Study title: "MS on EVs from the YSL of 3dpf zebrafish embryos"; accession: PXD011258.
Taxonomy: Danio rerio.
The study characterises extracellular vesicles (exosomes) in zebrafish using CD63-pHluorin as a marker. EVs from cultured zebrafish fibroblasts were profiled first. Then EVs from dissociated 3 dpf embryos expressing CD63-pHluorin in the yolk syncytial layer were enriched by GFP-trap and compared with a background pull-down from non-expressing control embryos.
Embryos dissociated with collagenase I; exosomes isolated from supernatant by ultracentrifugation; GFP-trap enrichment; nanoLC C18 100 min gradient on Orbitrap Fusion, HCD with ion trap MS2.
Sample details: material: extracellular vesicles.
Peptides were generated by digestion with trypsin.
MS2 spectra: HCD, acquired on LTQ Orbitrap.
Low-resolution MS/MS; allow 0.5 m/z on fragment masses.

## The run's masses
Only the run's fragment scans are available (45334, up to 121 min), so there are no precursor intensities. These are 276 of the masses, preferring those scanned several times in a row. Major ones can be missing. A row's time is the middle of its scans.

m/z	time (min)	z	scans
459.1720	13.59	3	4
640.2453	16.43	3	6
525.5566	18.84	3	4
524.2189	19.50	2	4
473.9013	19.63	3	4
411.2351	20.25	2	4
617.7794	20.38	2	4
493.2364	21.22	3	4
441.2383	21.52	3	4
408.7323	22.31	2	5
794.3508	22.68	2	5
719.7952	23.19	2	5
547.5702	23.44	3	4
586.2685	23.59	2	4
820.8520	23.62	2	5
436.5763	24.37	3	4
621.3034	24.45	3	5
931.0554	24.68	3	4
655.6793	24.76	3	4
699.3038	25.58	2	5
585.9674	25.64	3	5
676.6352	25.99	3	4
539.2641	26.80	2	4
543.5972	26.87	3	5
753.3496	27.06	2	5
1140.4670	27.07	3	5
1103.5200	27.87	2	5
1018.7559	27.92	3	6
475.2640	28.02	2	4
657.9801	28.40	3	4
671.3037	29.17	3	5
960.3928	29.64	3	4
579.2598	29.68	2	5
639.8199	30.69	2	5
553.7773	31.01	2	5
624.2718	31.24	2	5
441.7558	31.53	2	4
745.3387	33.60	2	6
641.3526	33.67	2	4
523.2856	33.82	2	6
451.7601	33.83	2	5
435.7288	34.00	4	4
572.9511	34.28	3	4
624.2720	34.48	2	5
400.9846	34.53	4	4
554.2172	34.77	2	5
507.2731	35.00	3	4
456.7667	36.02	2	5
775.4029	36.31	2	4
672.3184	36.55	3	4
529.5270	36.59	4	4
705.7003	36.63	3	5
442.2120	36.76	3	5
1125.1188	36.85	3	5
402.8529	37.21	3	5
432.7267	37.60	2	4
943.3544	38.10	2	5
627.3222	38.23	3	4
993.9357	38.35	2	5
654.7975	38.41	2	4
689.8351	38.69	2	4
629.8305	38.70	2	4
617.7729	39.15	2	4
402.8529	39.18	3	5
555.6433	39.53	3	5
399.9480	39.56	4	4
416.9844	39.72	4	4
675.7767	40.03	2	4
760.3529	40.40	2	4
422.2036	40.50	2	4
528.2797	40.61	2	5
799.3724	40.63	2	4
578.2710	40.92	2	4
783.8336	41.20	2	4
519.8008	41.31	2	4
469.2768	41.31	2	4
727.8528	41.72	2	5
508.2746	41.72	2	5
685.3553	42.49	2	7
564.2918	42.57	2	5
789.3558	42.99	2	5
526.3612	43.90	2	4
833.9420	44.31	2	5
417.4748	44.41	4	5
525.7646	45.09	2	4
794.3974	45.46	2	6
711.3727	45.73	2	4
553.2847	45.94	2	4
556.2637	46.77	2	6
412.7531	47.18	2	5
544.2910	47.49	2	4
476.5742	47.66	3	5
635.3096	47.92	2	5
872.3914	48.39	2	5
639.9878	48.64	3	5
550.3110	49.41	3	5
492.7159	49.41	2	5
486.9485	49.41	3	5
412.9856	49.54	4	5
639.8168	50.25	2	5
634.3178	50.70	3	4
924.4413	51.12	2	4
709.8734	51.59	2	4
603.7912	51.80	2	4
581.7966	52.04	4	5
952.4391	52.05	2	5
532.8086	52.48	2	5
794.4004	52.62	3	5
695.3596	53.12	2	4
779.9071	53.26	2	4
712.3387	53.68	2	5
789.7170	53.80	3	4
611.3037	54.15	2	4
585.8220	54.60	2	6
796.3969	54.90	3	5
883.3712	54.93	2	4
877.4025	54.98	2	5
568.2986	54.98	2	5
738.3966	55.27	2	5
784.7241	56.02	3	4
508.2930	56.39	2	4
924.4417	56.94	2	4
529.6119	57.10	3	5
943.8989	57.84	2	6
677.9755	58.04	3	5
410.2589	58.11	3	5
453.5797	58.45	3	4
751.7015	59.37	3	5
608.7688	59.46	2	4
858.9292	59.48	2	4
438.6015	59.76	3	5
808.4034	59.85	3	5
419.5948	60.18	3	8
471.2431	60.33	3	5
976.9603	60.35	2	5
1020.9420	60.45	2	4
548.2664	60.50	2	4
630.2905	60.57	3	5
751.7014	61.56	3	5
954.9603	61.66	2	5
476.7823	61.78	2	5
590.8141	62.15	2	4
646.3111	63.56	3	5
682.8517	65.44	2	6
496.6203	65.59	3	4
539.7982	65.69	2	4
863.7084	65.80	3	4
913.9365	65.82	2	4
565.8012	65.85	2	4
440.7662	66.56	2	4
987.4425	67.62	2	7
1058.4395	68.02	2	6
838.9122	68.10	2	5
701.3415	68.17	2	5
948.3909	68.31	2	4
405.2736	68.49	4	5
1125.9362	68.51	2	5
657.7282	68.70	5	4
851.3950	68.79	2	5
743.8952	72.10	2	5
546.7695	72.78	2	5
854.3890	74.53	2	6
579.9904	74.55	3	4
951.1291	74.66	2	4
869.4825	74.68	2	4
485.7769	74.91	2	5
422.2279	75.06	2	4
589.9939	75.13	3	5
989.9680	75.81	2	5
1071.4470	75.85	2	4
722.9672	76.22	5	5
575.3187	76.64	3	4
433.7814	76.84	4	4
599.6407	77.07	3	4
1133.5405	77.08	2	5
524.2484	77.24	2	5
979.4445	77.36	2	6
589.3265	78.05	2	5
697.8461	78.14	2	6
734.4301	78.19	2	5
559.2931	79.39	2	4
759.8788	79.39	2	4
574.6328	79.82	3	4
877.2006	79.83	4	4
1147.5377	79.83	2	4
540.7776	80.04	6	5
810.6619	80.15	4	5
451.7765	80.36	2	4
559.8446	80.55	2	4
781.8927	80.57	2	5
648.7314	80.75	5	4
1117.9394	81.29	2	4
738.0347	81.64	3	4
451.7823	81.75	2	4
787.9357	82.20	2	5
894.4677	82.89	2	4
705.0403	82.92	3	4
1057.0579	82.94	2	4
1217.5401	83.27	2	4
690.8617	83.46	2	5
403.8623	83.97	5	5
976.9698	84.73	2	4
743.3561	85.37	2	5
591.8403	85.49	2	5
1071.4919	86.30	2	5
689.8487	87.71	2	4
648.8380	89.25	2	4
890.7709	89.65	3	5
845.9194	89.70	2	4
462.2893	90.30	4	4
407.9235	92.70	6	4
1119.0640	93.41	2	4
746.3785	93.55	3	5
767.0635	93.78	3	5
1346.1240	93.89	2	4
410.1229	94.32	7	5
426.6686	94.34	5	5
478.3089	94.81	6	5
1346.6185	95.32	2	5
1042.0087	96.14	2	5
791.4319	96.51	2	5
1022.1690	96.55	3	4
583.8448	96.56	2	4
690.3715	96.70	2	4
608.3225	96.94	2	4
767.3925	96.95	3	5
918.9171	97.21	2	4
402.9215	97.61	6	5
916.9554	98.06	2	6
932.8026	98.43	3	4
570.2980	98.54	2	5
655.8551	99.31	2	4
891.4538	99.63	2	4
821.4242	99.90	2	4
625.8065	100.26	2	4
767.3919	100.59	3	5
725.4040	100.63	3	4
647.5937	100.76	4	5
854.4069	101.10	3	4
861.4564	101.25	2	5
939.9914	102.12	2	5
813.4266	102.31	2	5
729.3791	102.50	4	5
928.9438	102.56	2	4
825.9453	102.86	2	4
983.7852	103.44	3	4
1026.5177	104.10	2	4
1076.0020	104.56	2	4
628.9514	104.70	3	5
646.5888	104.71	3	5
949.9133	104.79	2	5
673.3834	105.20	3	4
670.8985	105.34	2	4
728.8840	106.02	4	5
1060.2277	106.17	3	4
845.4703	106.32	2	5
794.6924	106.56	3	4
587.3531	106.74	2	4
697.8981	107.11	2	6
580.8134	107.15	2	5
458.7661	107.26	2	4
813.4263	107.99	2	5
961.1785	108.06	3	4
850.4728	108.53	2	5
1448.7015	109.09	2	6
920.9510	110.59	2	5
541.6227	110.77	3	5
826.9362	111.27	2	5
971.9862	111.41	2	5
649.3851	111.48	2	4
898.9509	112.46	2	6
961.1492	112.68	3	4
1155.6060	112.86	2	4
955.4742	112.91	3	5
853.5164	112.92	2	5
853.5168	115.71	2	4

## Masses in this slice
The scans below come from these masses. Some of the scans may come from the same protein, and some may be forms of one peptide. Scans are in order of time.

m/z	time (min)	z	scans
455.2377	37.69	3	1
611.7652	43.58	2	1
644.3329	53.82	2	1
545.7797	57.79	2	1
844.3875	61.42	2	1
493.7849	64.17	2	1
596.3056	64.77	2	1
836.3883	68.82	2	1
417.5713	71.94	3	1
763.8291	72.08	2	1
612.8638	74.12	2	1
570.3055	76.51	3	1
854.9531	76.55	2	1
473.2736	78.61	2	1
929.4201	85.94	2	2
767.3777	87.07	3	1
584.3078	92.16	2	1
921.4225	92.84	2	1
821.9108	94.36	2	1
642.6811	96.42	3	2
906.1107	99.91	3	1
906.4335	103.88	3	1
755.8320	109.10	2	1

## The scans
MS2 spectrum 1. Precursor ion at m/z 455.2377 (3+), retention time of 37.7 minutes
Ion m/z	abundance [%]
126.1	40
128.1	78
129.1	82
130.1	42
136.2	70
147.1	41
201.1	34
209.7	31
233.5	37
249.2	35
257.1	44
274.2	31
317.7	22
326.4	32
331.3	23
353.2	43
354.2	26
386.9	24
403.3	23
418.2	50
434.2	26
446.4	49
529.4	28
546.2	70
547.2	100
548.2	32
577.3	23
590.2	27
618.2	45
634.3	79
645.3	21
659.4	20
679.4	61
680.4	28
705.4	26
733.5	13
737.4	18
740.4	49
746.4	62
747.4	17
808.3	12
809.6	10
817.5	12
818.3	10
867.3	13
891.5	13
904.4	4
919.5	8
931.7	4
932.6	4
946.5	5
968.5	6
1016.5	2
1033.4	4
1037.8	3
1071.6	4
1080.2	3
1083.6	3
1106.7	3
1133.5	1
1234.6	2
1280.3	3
Fragment ions: 147.1 is y1, 331.3 is y3, 546.2 is y5, 659.4 is y6, 746.4 is y7, 817.5 is y8, 946.5 is y9, 136.2 is b2(2+), 418.2 is b3, 209.7 is b3(2+), 547.2 is b4, 618.2 is b5, 705.4 is b6, 353.2 is b6(2+), 919.5 is b8, 1033.4 is b9, 529.4 is y5-17, 1016.5 is b9-17, 590.2 is a5, 891.5 is a8, 129.1 is a1 or y1-18, 548.2 is b4+i, 747.4 is y7+i
Ranked matches:
1. RNM[+15.9949]EASLTNLAK - very strong, 99%
From: Apolipoprotein B-100 (apoba, A0A8N7T7N7)

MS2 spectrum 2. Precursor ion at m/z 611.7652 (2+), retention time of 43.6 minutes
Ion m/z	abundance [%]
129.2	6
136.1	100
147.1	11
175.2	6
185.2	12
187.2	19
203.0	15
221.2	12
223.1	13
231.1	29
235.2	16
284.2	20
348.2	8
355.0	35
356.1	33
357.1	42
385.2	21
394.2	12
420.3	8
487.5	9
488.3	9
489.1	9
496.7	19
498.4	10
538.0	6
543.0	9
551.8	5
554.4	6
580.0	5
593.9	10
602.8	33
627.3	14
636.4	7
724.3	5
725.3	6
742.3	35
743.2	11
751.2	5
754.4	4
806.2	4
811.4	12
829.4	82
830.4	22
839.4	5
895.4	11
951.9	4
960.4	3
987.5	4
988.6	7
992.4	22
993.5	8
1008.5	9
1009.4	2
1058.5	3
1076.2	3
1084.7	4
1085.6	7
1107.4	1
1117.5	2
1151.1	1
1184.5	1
Fragment ions: 147.1 is y1, 284.2 is y2, 385.2 is y3, 498.4 is y4, 627.3 is y5, 742.3 is y6, 829.4 is y7, 992.4 is y8, 496.7 is y8(2+), 1107.4 is y9, 554.4 is y9(2+), 231.1 is b2, 394.2 is b3, 725.3 is b6, 129.2 is y1-18, 724.3 is y6-18, 811.4 is y7-18, 1058.5 is b9-18, 203.0 is a2, 602.8 is parent-18(2+), 136.1 is Y immonium, 743.2 is y6+i, 830.4 is y7+i, 993.5 is y8+i
Ranked matches:
1. DDYSDEITHK - very strong, 99%
From: Apolipoprotein B-100 (apoba, A0A8N7T7N7)

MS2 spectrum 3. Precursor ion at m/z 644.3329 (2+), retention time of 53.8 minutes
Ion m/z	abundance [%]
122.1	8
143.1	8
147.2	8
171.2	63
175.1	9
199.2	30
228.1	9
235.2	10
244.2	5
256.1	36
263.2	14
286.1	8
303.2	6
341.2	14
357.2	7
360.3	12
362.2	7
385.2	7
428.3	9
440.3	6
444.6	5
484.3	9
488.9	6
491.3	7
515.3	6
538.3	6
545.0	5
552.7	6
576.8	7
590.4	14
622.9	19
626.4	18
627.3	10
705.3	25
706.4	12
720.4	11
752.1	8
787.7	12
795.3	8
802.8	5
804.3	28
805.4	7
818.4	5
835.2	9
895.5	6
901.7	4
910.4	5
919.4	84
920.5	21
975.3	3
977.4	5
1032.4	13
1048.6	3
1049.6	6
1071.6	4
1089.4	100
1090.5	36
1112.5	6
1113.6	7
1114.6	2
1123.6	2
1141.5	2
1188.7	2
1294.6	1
Fragment ions: 175.1 is y1, 303.2 is y3, 360.3 is y4, 590.4 is y6, 705.3 is y7, 804.3 is y8, 919.4 is y9, 1032.4 is y10, 1089.4 is y11, 1188.7 is y12, 199.2 is b2, 256.1 is b3, 484.3 is b5, 1113.6 is b12, 286.1 is y3-17, 1071.6 is y11-18, 910.4 is b9-18, 171.2 is a2, 228.1 is a3, 341.2 is a4, 706.4 is y7+i, 805.4 is y8+i, 920.5 is y9+i, 1090.5 is y11+i, 1114.6 is b12+i
Ranked matches:
1. VVGIDVDTEGAGR - very strong, 99%
From: DNA replication licensing factor MCM5 (mcm5, Q6NV07)

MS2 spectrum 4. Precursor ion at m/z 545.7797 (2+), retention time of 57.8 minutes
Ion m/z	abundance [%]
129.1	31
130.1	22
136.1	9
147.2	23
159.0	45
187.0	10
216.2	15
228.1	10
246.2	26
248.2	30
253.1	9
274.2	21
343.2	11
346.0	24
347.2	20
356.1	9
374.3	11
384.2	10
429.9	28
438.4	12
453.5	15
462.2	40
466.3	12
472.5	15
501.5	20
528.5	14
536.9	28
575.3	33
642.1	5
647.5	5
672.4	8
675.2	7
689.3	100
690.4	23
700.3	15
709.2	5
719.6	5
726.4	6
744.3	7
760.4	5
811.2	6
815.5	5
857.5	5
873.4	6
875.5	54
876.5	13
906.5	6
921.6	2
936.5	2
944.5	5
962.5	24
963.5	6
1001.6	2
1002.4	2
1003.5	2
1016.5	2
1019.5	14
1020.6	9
Fragment ions: 147.2 is y1, 248.2 is y2, 462.2 is y4, 575.3 is y5, 689.3 is y6, 875.5 is y7, 438.4 is y7(2+), 962.5 is y8, 1019.5 is y9, 216.2 is b3, 744.3 is b7, 672.4 is y6-17, 857.5 is y7-18, 1001.6 is y9-18, 384.2 is b4-18, 726.4 is b7-18, 374.3 is a4, 815.5 is a8, 129.1 is b2 or y1-18, 536.9 is parent-18(2+), 159.0 is W immonium, 690.4 is y6+i, 876.5 is y7+i, 963.5 is y8+i, 1020.6 is y9+i
Ranked matches:
1. AGSWNIDVTK - very strong, 99%
From: Apolipoprotein B-100 (apoba, A0A8N7T7N7)

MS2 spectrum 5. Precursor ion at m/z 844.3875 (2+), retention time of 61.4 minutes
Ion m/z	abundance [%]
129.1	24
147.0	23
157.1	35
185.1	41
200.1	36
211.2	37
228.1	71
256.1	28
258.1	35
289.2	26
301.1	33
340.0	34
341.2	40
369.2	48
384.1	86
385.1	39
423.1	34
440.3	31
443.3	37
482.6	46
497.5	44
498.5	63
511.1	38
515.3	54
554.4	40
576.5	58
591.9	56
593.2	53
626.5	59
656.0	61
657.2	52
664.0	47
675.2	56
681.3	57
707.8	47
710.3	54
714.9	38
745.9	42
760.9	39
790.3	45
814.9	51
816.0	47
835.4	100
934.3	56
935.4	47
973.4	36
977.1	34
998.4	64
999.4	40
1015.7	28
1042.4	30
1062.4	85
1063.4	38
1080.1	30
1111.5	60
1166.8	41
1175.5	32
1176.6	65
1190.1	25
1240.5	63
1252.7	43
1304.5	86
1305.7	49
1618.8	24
Fragment ions: 147.0 is y1, 423.1 is y3, 1062.4 is y8, 1175.5 is y9, 1304.5 is y10, 157.1 is b2, 256.1 is b3, 384.1 is b4, 626.5 is b6, 228.1 is a3, 129.1 is a2 or y1-18, 835.4 is parent-18(2+), 1063.4 is y8+i, 1305.7 is y10+i
Ranked matches:
1. GVVQELYNQM[+15.9949]SM[+15.9949]EK - very strong, 99%
From: Apolipoprotein B-100 (apoba, A0A8N7T7N7)

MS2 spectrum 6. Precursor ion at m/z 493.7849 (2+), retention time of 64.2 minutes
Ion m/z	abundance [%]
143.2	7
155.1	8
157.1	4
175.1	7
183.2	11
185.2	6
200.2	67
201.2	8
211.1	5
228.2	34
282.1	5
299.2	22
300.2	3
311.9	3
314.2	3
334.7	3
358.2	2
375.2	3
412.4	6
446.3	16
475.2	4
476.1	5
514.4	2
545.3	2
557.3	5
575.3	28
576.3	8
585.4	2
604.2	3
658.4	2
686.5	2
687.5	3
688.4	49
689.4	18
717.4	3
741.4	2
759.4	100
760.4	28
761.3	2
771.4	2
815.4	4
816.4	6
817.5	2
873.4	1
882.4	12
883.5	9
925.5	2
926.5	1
Fragment ions: 175.1 is y1, 375.2 is y3, 446.3 is y4, 575.3 is y5, 688.4 is y6, 759.4 is y7, 228.2 is b2, 299.2 is b3, 157.1 is y1-18, 358.2 is y3-17, 557.3 is y5-18, 741.4 is y7-18, 211.1 is b2-17, 282.1 is b3-17, 200.2 is a2, 576.3 is y5+i, 689.4 is y6+i, 760.4 is y7+i
Ranked matches:
1. NLALEASLR - very strong, 99%
From: Apolipoprotein B-100 (apoba, A0A8N7T7N7)

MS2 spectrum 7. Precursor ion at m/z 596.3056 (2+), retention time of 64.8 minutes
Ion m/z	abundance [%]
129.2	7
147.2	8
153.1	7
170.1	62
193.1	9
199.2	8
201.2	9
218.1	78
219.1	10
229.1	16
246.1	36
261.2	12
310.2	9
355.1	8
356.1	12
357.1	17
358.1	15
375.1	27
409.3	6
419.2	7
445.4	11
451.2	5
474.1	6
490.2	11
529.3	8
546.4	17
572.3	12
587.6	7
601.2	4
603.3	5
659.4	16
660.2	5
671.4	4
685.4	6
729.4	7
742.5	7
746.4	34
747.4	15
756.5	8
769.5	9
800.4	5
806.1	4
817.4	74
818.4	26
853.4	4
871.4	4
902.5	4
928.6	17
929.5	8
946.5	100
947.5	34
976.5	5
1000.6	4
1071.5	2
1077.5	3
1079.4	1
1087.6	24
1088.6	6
Against scan 1, the neutral mass is about 172.09 Da lighter. Recurring here: scan 1's y1, y5, y6, y7, y8 and y9. Shifted by that mass: that scan's b3 to 246.1 (b2 here), b4 to 375.1 (b3 here), b8 to 747.4 (b7 here).
Fragment ions: 147.2 is y1, 445.4 is y4, 546.4 is y5, 659.4 is y6, 746.4 is y7, 817.4 is y8, 409.3 is y8(2+), 946.5 is y9, 1077.5 is y10, 246.1 is b2, 375.1 is b3, 747.4 is b7, 129.2 is y1-18, 201.2 is y2-17, 529.3 is y5-17, 800.4 is y8-17, 928.6 is y9-18, 229.1 is b2-17, 357.1 is b3-18, 218.1 is y2 or a2, 818.4 is y8+i, 947.5 is y9+i
Ranked matches:
1. NMEASLTNLAK - very strong, 99%
From: Apolipoprotein B-100 (apoba, A0A8N7T7N7)

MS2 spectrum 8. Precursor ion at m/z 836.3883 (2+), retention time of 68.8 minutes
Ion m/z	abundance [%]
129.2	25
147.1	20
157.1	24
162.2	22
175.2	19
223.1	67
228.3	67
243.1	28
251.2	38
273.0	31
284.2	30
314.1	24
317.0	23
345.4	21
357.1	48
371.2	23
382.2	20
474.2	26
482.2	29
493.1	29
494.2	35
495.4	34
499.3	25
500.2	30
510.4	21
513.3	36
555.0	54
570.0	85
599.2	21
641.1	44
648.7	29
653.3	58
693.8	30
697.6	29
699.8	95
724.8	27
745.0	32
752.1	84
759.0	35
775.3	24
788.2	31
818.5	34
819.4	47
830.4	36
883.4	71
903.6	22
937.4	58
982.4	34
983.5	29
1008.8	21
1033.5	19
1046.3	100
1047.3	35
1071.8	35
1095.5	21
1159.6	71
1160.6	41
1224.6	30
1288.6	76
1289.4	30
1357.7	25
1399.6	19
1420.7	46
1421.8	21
Relative to scan 5, this peptide measures about 16.00 Da lighter. Recurring here: scan 5's b2 and y1. Shifted by that mass: that scan's y8 to 1046.3, y9 to 1159.6, y10 to 1288.6.
Fragment ions: 147.1 is y1, 510.4 is y4, 641.1 is y5, 883.4 is y7, 1046.3 is y8, 1159.6 is y9, 1288.6 is y10, 157.1 is b2, 513.3 is b5, 903.6 is b8, 493.1 is y4-17, 1399.6 is y11-17, 228.3 is a3, 129.2 is a2 or y1-18, 1047.3 is y8+i, 1160.6 is y9+i, 1289.4 is y10+i
Ranked matches:
1. GVVQELYNQMSM[+15.9949]EK - moderate, 65%
2. GVVQELYNQM[+15.9949]SMEK - very weak, 30%
From: Apolipoprotein B-100 (apoba, A0A8N7T7N7)

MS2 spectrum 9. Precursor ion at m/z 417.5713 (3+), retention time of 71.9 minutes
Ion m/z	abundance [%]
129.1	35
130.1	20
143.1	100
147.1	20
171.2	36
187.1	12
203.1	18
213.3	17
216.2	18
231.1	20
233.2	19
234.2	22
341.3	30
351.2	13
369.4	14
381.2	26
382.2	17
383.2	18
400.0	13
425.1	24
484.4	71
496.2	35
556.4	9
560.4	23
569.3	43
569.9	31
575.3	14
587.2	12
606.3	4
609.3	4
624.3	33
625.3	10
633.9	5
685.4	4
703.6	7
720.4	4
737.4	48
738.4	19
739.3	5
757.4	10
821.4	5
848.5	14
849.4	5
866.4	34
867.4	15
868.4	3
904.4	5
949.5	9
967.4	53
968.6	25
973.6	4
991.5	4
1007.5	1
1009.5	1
Fragment ions: 147.1 is y1, 234.2 is y2, 381.2 is y3, 496.2 is y4, 624.3 is y5, 737.4 is y6, 866.4 is y7, 967.4 is y8, 484.4 is y8(2+), 569.3 is y10(2+), 171.2 is b2, 129.1 is y1-18, 606.3 is y5-18, 720.4 is y6-17, 848.5 is y7-18, 949.5 is y8-18, 560.4 is y10-18(2+), 609.3 is b6-18, 143.1 is a2, 369.4 is y6(2+) or b7-18(2+), 625.3 is y5+i, 738.4 is y6+i, 849.4 is y7-18+i, 867.4 is y7+i, 968.6 is y8+i
Ranked matches:
1. IGLTELKDFSK - very strong, 99%
From: Apolipoprotein B-100 (apoba, A0A8N7T7N7)

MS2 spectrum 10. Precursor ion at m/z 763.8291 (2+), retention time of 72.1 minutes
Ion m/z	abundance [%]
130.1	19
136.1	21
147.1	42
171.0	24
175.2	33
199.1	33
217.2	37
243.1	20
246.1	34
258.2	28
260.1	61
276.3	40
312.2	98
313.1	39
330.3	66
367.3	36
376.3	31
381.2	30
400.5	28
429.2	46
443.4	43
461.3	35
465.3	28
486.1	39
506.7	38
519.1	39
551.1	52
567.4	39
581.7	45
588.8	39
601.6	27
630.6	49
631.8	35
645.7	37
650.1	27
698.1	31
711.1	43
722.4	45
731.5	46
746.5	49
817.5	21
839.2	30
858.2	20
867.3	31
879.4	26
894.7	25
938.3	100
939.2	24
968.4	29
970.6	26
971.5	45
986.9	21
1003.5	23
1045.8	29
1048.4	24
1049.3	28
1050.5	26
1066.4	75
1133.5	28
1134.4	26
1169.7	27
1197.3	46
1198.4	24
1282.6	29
Fragment ions: 147.1 is y1, 276.3 is y2, 867.3 is y6, 938.3 is y7, 1066.4 is y8, 1197.3 is y9, 217.2 is b2, 330.3 is b3, 461.3 is b4, 130.1 is y1-17, 258.2 is y2-18, 1049.3 is y8-17, 312.2 is b3-18, 1048.4 is b9-17 or y8-18, 939.2 is y7+i, 1198.4 is y9+i
Ranked matches:
1. DTIMQAM[+15.9949]EEWEK - very strong, 99%
From: Apolipoprotein B-100 (apoba, A0A8N7T7N7)

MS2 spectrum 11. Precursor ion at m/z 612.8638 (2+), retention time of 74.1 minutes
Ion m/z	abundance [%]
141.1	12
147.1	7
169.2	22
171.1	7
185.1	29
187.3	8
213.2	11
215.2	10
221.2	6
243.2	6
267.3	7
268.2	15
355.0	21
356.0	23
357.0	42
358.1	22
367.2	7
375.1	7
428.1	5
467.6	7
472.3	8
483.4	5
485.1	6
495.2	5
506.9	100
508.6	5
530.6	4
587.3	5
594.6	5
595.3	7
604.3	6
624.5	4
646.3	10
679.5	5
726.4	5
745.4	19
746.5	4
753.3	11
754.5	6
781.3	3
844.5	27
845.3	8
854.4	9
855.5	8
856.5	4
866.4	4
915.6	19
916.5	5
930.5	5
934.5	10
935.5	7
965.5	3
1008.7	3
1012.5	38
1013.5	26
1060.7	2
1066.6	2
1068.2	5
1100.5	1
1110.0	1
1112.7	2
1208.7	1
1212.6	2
Fragment ions: 147.1 is y1, 646.3 is y5, 745.4 is y6, 844.5 is y7, 915.6 is y8, 1012.5 is y9, 506.9 is y9(2+), 213.2 is b2, 965.5 is b9, 243.2 is y2-17, 1060.7 is b10-18, 185.1 is a2, 679.5 is a7, 746.5 is y6+i, 845.3 is y7+i, 916.5 is y8+i, 1013.5 is y9+i
Ranked matches:
1. VLPAVVQEEIK - very strong, 99%
From: Alpha-sarcoglycan (sgca, A0ACD6B6U3)

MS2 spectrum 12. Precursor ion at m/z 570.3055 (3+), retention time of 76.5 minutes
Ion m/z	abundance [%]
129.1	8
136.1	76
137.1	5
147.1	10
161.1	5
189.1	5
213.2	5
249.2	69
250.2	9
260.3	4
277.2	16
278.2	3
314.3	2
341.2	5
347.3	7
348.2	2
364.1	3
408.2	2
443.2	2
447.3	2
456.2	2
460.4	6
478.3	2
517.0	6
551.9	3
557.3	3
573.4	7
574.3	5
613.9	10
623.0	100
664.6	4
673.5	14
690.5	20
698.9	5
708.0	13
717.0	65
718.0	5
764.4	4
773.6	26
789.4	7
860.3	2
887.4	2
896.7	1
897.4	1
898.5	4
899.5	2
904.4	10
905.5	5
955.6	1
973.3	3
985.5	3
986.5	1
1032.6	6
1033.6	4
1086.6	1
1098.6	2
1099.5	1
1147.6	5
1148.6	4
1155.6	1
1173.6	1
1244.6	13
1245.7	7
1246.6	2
Fragment ions: 147.1 is y1, 260.3 is y2, 347.3 is y3, 460.4 is y4, 573.4 is y5, 789.4 is y7, 904.4 is y8, 1032.6 is y9, 517.0 is y9(2+), 1147.6 is y10, 1244.6 is y11, 623.0 is y11(2+), 717.0 is y13(2+), 773.6 is y14(2+), 277.2 is b2, 364.1 is b3, 129.1 is y1-18, 613.9 is y11-18(2+), 708.0 is y13-18(2+), 764.4 is y14-18(2+), 249.2 is a2, 136.1 is Y immonium, 905.5 is y8+i, 1033.6 is y9+i, 1148.6 is y10+i, 1245.7 is y11+i
Ranked matches:
1. YLSTPDKDTDLLSLK - very strong, 99%
From: Apolipoprotein B-100 (apoba, A0A8N7T7N7)

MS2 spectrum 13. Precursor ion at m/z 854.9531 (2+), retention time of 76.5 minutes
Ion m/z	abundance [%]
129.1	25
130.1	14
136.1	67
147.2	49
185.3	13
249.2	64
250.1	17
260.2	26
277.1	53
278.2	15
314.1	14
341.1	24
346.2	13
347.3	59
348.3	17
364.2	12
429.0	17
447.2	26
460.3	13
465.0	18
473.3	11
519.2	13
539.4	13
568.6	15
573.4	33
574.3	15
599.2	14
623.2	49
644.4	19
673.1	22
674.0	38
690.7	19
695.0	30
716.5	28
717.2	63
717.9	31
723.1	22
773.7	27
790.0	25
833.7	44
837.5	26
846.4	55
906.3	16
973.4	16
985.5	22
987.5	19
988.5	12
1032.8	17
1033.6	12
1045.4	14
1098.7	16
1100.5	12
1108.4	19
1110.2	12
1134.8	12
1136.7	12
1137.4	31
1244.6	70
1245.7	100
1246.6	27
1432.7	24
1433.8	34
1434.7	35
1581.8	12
Same neutral mass as scan 12, in a different charge state and at about the same time. The peaks in common include scan 12's y2, y3, y4, y5, y11, y11(2+), y13(2+) and y14(2+).
Fragment ions: 147.2 is y1, 260.2 is y2, 347.3 is y3, 460.3 is y4, 573.4 is y5, 1244.6 is y11, 623.2 is y11(2+), 717.2 is y13(2+), 773.7 is y14(2+), 277.1 is b2, 364.2 is b3, 1136.7 is b10, 129.1 is y1-18, 346.2 is b3-18, 447.2 is b4-18, 249.2 is a2, 1432.7 is y13 or b13-17, 846.4 is parent-18(2+), 574.3 is y5+i
Ranked matches:
1. YLSTPDKDTDLLSLK - very strong, 99%
From: Apolipoprotein B-100 (apoba, A0A8N7T7N7)

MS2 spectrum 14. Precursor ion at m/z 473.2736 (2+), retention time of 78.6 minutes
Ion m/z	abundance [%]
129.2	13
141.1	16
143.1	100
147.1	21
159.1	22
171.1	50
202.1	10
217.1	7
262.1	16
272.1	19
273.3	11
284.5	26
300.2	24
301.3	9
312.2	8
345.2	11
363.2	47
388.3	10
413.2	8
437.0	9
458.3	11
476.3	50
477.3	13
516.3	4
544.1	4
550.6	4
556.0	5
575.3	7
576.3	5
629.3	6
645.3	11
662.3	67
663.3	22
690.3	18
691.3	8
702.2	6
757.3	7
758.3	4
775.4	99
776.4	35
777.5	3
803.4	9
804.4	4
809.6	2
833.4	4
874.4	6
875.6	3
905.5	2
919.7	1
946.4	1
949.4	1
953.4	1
Fragment ions: 147.1 is y1, 262.1 is y2, 363.2 is y3, 476.3 is y4, 662.3 is y5, 775.4 is y6, 388.3 is y6(2+), 874.4 is y7, 171.1 is b2, 129.2 is y1-18, 345.2 is y3-18, 458.3 is y4-18, 645.3 is y5-17, 143.1 is a2, 159.1 is W immonium, 477.3 is y4+i, 663.3 is y5+i, 776.4 is y6+i, 875.6 is y7+i
Ranked matches:
1. AVLWLTDK - very strong, 99%
From: ATP-dependent 6-phosphofructokinase (pfkmb, A0AB13A7I7)

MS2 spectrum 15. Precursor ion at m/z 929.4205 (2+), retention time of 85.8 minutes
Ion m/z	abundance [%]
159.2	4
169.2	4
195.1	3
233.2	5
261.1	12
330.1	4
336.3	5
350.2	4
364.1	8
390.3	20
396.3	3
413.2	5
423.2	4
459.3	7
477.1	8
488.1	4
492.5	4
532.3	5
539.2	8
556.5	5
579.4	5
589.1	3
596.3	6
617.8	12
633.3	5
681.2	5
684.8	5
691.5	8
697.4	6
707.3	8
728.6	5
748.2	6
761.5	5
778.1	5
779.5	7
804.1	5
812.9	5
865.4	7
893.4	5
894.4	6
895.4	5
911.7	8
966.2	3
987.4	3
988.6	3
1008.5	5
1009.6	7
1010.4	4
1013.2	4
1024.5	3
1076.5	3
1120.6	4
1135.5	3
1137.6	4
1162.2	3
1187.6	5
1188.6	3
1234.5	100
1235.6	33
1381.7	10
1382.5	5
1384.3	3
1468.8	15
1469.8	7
Fragment ions: 779.5 is y6, 894.4 is y7, 1009.6 is y8, 1137.6 is y9, 1234.5 is y10, 617.8 is y10(2+), 1381.7 is y11, 691.5 is y11(2+), 1468.8 is y12, 261.1 is b2, 390.3 is b3, 477.1 is b4, 761.5 is y6-18, 1120.6 is y9-17, 459.3 is b4-18, 233.2 is a2, 596.3 is a5, 1010.4 is y8+i, 1235.6 is y10+i, 1469.8 is y12+i
Ranked matches:
1. M[+15.9949]LESFPQDDLQEFSR - very strong, 99%
From: Apolipoprotein B-100 (apoba, A0A8N7T7N7)

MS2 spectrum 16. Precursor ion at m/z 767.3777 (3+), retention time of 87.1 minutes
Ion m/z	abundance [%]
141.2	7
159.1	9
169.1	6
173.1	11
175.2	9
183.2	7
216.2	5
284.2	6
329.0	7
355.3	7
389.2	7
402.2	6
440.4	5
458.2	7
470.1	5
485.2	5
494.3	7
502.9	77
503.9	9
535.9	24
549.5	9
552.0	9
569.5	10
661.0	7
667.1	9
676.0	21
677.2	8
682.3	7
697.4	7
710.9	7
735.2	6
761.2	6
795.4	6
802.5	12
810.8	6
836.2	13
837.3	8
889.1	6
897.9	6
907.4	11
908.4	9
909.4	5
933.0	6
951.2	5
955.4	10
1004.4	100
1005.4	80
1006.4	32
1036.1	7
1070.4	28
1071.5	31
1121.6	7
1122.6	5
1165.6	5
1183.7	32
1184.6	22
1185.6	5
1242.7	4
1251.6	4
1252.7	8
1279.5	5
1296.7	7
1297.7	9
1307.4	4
Fragment ions: 175.2 is y1, 836.2 is y7, 907.4 is y8, 1004.4 is y9, 502.9 is y9(2+), 173.1 is b2, 389.2 is b4, 955.4 is b9, 1070.4 is b10, 535.9 is b10(2+), 1183.7 is b11, 1296.7 is b12, 697.4 is b13(2+), 329.0 is y3-17, 1165.6 is b11-18, 458.2 is a5, 837.3 is y7+i, 1005.4 is y9+i, 1184.6 is b11+i
Ranked matches:
1. TATDPEKVLDLIPAC[+57.0215]ENSGNR - very strong, 99%
From: Synaptophysin (sypa, B0S5B9)

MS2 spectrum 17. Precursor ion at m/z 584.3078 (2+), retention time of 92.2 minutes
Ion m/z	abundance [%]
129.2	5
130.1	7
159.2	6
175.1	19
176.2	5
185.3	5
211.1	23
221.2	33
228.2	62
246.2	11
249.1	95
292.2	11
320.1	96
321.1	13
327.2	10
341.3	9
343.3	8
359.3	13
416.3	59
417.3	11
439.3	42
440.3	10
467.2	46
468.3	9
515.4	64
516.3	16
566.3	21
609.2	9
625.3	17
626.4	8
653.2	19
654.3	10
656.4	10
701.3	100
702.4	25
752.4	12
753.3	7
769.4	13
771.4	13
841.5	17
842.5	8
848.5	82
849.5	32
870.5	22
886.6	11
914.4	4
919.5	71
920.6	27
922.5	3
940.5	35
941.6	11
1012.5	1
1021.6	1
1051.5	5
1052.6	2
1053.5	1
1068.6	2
Fragment ions: 175.1 is y1, 246.2 is y2, 359.3 is y3, 416.3 is y4, 515.4 is y5, 701.3 is y6, 848.5 is y7, 919.5 is y8, 249.1 is b2, 320.1 is b3, 467.2 is b4, 653.2 is b5, 327.2 is b5(2+), 752.4 is b6, 922.5 is b8, 228.2 is y2-18, 341.3 is y3-18, 221.2 is a2, 292.2 is a3, 625.3 is a5, 159.2 is W immonium, 417.3 is y4+i, 468.3 is b4+i, 516.3 is y5+i, 654.3 is b5+i, 702.4 is y6+i, 753.3 is b6+i, 849.5 is y7+i, 920.6 is y8+i
Ranked matches:
1. [-17.0265]-QHAFWVGLAR - very strong, 99%
From: Apolipoprotein B-100 (apoba, A0A8N7T7N7)

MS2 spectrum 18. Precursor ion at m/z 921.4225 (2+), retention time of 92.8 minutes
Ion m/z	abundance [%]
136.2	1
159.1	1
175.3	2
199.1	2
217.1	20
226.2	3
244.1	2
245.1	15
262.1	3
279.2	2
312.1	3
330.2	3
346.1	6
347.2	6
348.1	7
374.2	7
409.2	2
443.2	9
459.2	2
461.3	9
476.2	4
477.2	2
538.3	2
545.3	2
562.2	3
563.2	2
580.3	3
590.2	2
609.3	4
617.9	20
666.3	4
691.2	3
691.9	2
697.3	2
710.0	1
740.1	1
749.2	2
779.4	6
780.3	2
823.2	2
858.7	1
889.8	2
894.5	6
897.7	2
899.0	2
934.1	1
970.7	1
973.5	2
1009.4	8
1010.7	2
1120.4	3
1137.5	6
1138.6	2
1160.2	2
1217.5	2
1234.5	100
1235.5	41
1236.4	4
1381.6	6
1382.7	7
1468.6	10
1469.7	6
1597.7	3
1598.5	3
Compared with scan 15, the neutral mass is about 16.00 Da lighter. The peaks in common include that scan's y6, y7, y8, y9, y10, y10(2+), y11 and y12. Shifted by that mass: scan 15's b2 to 245.1, b3 to 374.2, b4 to 461.3.
Fragment ions: 262.1 is y2, 409.2 is y3, 538.3 is y4, 666.3 is y5, 779.4 is y6, 894.5 is y7, 1009.4 is y8, 1137.5 is y9, 1234.5 is y10, 617.9 is y10(2+), 1381.6 is y11, 1468.6 is y12, 1597.7 is y13, 245.1 is b2, 374.2 is b3, 461.3 is b4, 244.1 is y2-18, 1120.4 is y9-17, 1217.5 is y10-17, 443.2 is b4-18, 590.2 is b5-18, 217.1 is a2, 346.1 is a3, 580.3 is a5, 780.3 is y6+i, 1138.6 is y9+i, 1235.5 is y10+i, 1469.7 is y12+i
Ranked matches:
1. MLESFPQDDLQEFSR - very strong, 99%
From: Apolipoprotein B-100 (apoba, A0A8N7T7N7)

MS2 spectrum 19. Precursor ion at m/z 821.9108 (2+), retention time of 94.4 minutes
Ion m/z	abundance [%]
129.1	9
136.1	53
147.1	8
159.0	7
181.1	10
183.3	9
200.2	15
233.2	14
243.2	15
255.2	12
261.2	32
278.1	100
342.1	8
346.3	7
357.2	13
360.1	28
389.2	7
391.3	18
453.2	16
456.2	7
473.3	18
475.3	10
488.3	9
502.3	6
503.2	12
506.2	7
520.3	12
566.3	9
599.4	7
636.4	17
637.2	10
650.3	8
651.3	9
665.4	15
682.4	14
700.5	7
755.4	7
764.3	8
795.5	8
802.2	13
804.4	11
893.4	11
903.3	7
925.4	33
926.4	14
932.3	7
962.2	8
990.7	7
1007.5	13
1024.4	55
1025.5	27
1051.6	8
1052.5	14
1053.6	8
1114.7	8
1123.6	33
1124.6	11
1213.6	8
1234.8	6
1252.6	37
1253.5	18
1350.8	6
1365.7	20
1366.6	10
Fragment ions: 147.1 is y1, 261.2 is y2, 360.1 is y3, 473.3 is y4, 636.4 is y5, 925.4 is y7, 1024.4 is y8, 1123.6 is y9, 1252.6 is y10, 1365.7 is y11, 278.1 is b2, 391.3 is b3, 520.3 is b4, 129.1 is y1-18, 243.2 is y2-18, 342.1 is y3-18, 456.2 is y4-17, 1234.8 is y10-18, 502.3 is b4-18, 503.2 is b4-17, 700.5 is b6-18, 1007.5 is b8 or y8-17, 926.4 is y7+i, 1025.5 is y8+i, 1124.6 is y9+i, 1253.5 is y10+i, 1366.6 is y11+i
Ranked matches:
1. YNIEVVC[+57.0215]EYIVNK - very strong, 99%
From: Eukaryotic translation initiation factor 2 subunit 3 (eif2s3, F1QGW6)

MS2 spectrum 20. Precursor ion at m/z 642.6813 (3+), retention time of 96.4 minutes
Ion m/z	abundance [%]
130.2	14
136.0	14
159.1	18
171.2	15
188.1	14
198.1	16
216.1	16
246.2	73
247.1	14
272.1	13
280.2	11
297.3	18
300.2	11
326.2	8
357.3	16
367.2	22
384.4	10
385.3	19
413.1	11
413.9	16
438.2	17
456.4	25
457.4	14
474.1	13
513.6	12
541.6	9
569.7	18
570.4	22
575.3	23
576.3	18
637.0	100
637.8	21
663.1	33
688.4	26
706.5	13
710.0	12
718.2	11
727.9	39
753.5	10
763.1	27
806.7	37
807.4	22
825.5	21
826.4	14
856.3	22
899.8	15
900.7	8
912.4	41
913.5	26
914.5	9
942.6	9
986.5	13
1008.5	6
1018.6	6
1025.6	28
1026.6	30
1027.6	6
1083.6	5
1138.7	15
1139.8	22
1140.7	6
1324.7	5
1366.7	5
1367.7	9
Fragment ions: 246.2 is y2, 575.3 is y5, 688.4 is y6, 825.5 is y7, 912.4 is y8, 1025.6 is y9, 513.6 is y9(2+), 1138.7 is y10, 1324.7 is y12, 663.1 is y12(2+), 763.1 is y14(2+), 806.7 is y15(2+), 856.3 is y16(2+), 899.8 is y17(2+), 216.1 is b2, 1008.5 is y9-17, 198.1 is b2-18, 1083.6 is b11-18, 188.1 is a2, 637.0 is parent-18(3+), 913.5 is y8+i
Ranked matches:
1. QSVSAESVILSHITIDAR - very strong, 99%
From: Apolipoprotein B-100 (apoba, A0A8N7T7N7)

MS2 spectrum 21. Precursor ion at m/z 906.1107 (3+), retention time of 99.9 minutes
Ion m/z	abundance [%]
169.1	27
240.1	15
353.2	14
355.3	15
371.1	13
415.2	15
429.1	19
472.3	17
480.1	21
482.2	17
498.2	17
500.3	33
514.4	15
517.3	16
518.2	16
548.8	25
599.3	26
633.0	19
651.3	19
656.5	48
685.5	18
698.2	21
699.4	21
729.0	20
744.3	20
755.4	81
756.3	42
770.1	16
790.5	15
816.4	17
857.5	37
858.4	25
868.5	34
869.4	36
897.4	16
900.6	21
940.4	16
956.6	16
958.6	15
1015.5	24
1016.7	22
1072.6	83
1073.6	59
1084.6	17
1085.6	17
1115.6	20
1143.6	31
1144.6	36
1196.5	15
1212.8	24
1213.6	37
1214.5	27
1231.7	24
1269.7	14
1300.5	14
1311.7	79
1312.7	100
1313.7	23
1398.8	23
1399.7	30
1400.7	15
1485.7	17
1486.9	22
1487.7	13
Fragment ions: 698.2 is y5, 755.4 is y6, 868.5 is y7, 1072.6 is y9, 1143.6 is y10, 1311.7 is y12, 656.5 is y12(2+), 1398.8 is y13, 1485.7 is y14, 744.3 is b7, 857.5 is b8, 1231.7 is b12, 1196.5 is y11-18, 940.4 is b9-18, 1115.6 is b11-17, 1213.6 is b12-18, 1015.5 is y8 or y20(2+), 756.3 is y6+i, 858.4 is b8+i, 1073.6 is y9+i, 1214.5 is b12-18+i
Ranked matches:
1. YASHNNGITSSVSSPAAGFIGFQFTR - very strong, 99%
From: Apolipoprotein B-100 (apoba, A0A8N7T7N7)

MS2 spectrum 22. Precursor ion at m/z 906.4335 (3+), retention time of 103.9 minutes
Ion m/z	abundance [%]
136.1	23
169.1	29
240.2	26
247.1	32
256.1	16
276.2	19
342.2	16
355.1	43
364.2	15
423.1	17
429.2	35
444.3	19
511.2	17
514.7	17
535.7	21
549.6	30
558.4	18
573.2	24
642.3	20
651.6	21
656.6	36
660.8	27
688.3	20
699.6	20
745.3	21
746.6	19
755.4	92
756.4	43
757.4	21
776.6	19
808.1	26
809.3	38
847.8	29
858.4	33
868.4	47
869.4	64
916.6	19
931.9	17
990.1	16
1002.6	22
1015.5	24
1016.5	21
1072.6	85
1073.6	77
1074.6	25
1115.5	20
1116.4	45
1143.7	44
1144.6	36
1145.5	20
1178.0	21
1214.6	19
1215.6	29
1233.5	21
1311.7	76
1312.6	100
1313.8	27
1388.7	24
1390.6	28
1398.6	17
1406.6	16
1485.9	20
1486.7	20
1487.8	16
Against scan 21, the neutral mass is about 0.97 Da heavier. Shared peaks include that scan's y6, y7, y9, y10, y12, y12(2+), y13 and y14.
Fragment ions: 276.2 is y2, 755.4 is y6, 868.4 is y7, 1072.6 is y9, 1143.7 is y10, 1214.6 is y11, 1311.7 is y12, 656.6 is y12(2+), 1398.6 is y13, 1485.9 is y14, 573.2 is b5, 688.3 is b6, 745.3 is b7, 858.4 is b8, 1406.6 is b14, 1115.5 is b11-18, 1215.6 is b12-17, 916.6 is b19-18(2+), 1015.5 is y8 or y20(2+), 136.1 is Y immonium, 756.4 is y6+i, 1144.6 is y10+i, 1486.7 is y14+i
Ranked matches:
1. YASHNN[+0.9840]GITSSVSSPAAGFIGFQFTR - strong, 95%
From: Apolipoprotein B-100 (apoba, A0A8N7T7N7)

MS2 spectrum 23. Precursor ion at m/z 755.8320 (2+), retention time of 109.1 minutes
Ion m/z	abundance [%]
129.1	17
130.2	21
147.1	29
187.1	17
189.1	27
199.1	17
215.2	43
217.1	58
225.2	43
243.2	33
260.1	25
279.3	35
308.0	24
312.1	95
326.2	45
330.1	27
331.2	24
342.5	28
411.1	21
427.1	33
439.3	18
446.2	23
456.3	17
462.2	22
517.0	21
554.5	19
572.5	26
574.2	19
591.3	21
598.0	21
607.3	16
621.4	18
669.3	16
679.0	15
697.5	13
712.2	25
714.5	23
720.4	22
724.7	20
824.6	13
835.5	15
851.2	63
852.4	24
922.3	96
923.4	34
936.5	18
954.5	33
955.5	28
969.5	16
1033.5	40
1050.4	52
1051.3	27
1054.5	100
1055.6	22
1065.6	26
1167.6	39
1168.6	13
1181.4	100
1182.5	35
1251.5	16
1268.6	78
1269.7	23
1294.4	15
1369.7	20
Compared with scan 10, the neutral mass is about 15.99 Da lighter. Shared peaks include that scan's b2, b3 and y1. Moved by the same mass: that scan's y6 to 851.2, y7 to 922.3, y8 to 1050.4, y9 to 1181.4.
Fragment ions: 147.1 is y1, 462.2 is y3, 720.4 is y5, 851.2 is y6, 922.3 is y7, 1050.4 is y8, 1181.4 is y9, 1294.4 is y10, 217.1 is b2, 330.1 is b3, 129.1 is y1-18, 574.2 is y4-17, 199.1 is b2-18, 312.1 is b3-18, 189.1 is a2, 591.3 is y4 or y9(2+), 852.4 is y6+i, 923.4 is y7+i, 1051.3 is y8+i, 1182.5 is y9+i
Ranked matches:
1. DTIMQAMEEWEK - very strong, 99%
From: Apolipoprotein B-100 (apoba, A0A8N7T7N7)

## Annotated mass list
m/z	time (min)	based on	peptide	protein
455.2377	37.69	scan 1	RNM[+15.9949]EASLTNLAK	apoba
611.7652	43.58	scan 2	DDYSDEITHK	apoba
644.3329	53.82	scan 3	VVGIDVDTEGAGR	mcm5
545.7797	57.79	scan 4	AGSWNIDVTK	apoba
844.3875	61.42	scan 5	GVVQELYNQM[+15.9949]SM[+15.9949]EK	apoba
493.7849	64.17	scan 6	NLALEASLR	apoba
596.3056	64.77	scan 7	NMEASLTNLAK	apoba
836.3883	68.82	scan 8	GVVQELYNQMSM[+15.9949]EK (site uncertain)	apoba
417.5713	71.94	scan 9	IGLTELKDFSK	apoba
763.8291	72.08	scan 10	DTIMQAM[+15.9949]EEWEK	apoba
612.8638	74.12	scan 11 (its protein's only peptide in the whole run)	VLPAVVQEEIK	sgca (rests on one peptide)
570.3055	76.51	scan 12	YLSTPDKDTDLLSLK	apoba
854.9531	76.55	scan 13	YLSTPDKDTDLLSLK	apoba
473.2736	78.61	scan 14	AVLWLTDK	pfkmb
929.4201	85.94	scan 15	M[+15.9949]LESFPQDDLQEFSR	apoba
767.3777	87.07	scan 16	TATDPEKVLDLIPAC[+57.0215]ENSGNR	sypa
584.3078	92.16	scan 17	[-17.0265]-QHAFWVGLAR	apoba
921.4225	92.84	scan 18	MLESFPQDDLQEFSR	apoba
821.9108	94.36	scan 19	YNIEVVC[+57.0215]EYIVNK	eif2s3
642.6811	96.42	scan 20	QSVSAESVILSHITIDAR	apoba
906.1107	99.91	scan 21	YASHNNGITSSVSSPAAGFIGFQFTR	apoba
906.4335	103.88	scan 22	YASHNN[+0.9840]GITSSVSSPAAGFIGFQFTR	apoba
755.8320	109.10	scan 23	DTIMQAMEEWEK	apoba

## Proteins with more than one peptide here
- Scans 1, 2, 4, 5, 6, 7, 8, 9, 10, 12, 13, 15, 17, 18, 20, 21, 22 and 23: 13 peptides of Apolipoprotein B-100 (apoba, A0A8N7T7N7). These scans cover residues 2874-2883, 2912-2929, 3023-3032, 3359-3370, 3484-3502, 3970-3995, 4009-4023, 4124-4138, 4251-4262 and 4327-4351 of its 4416 residues.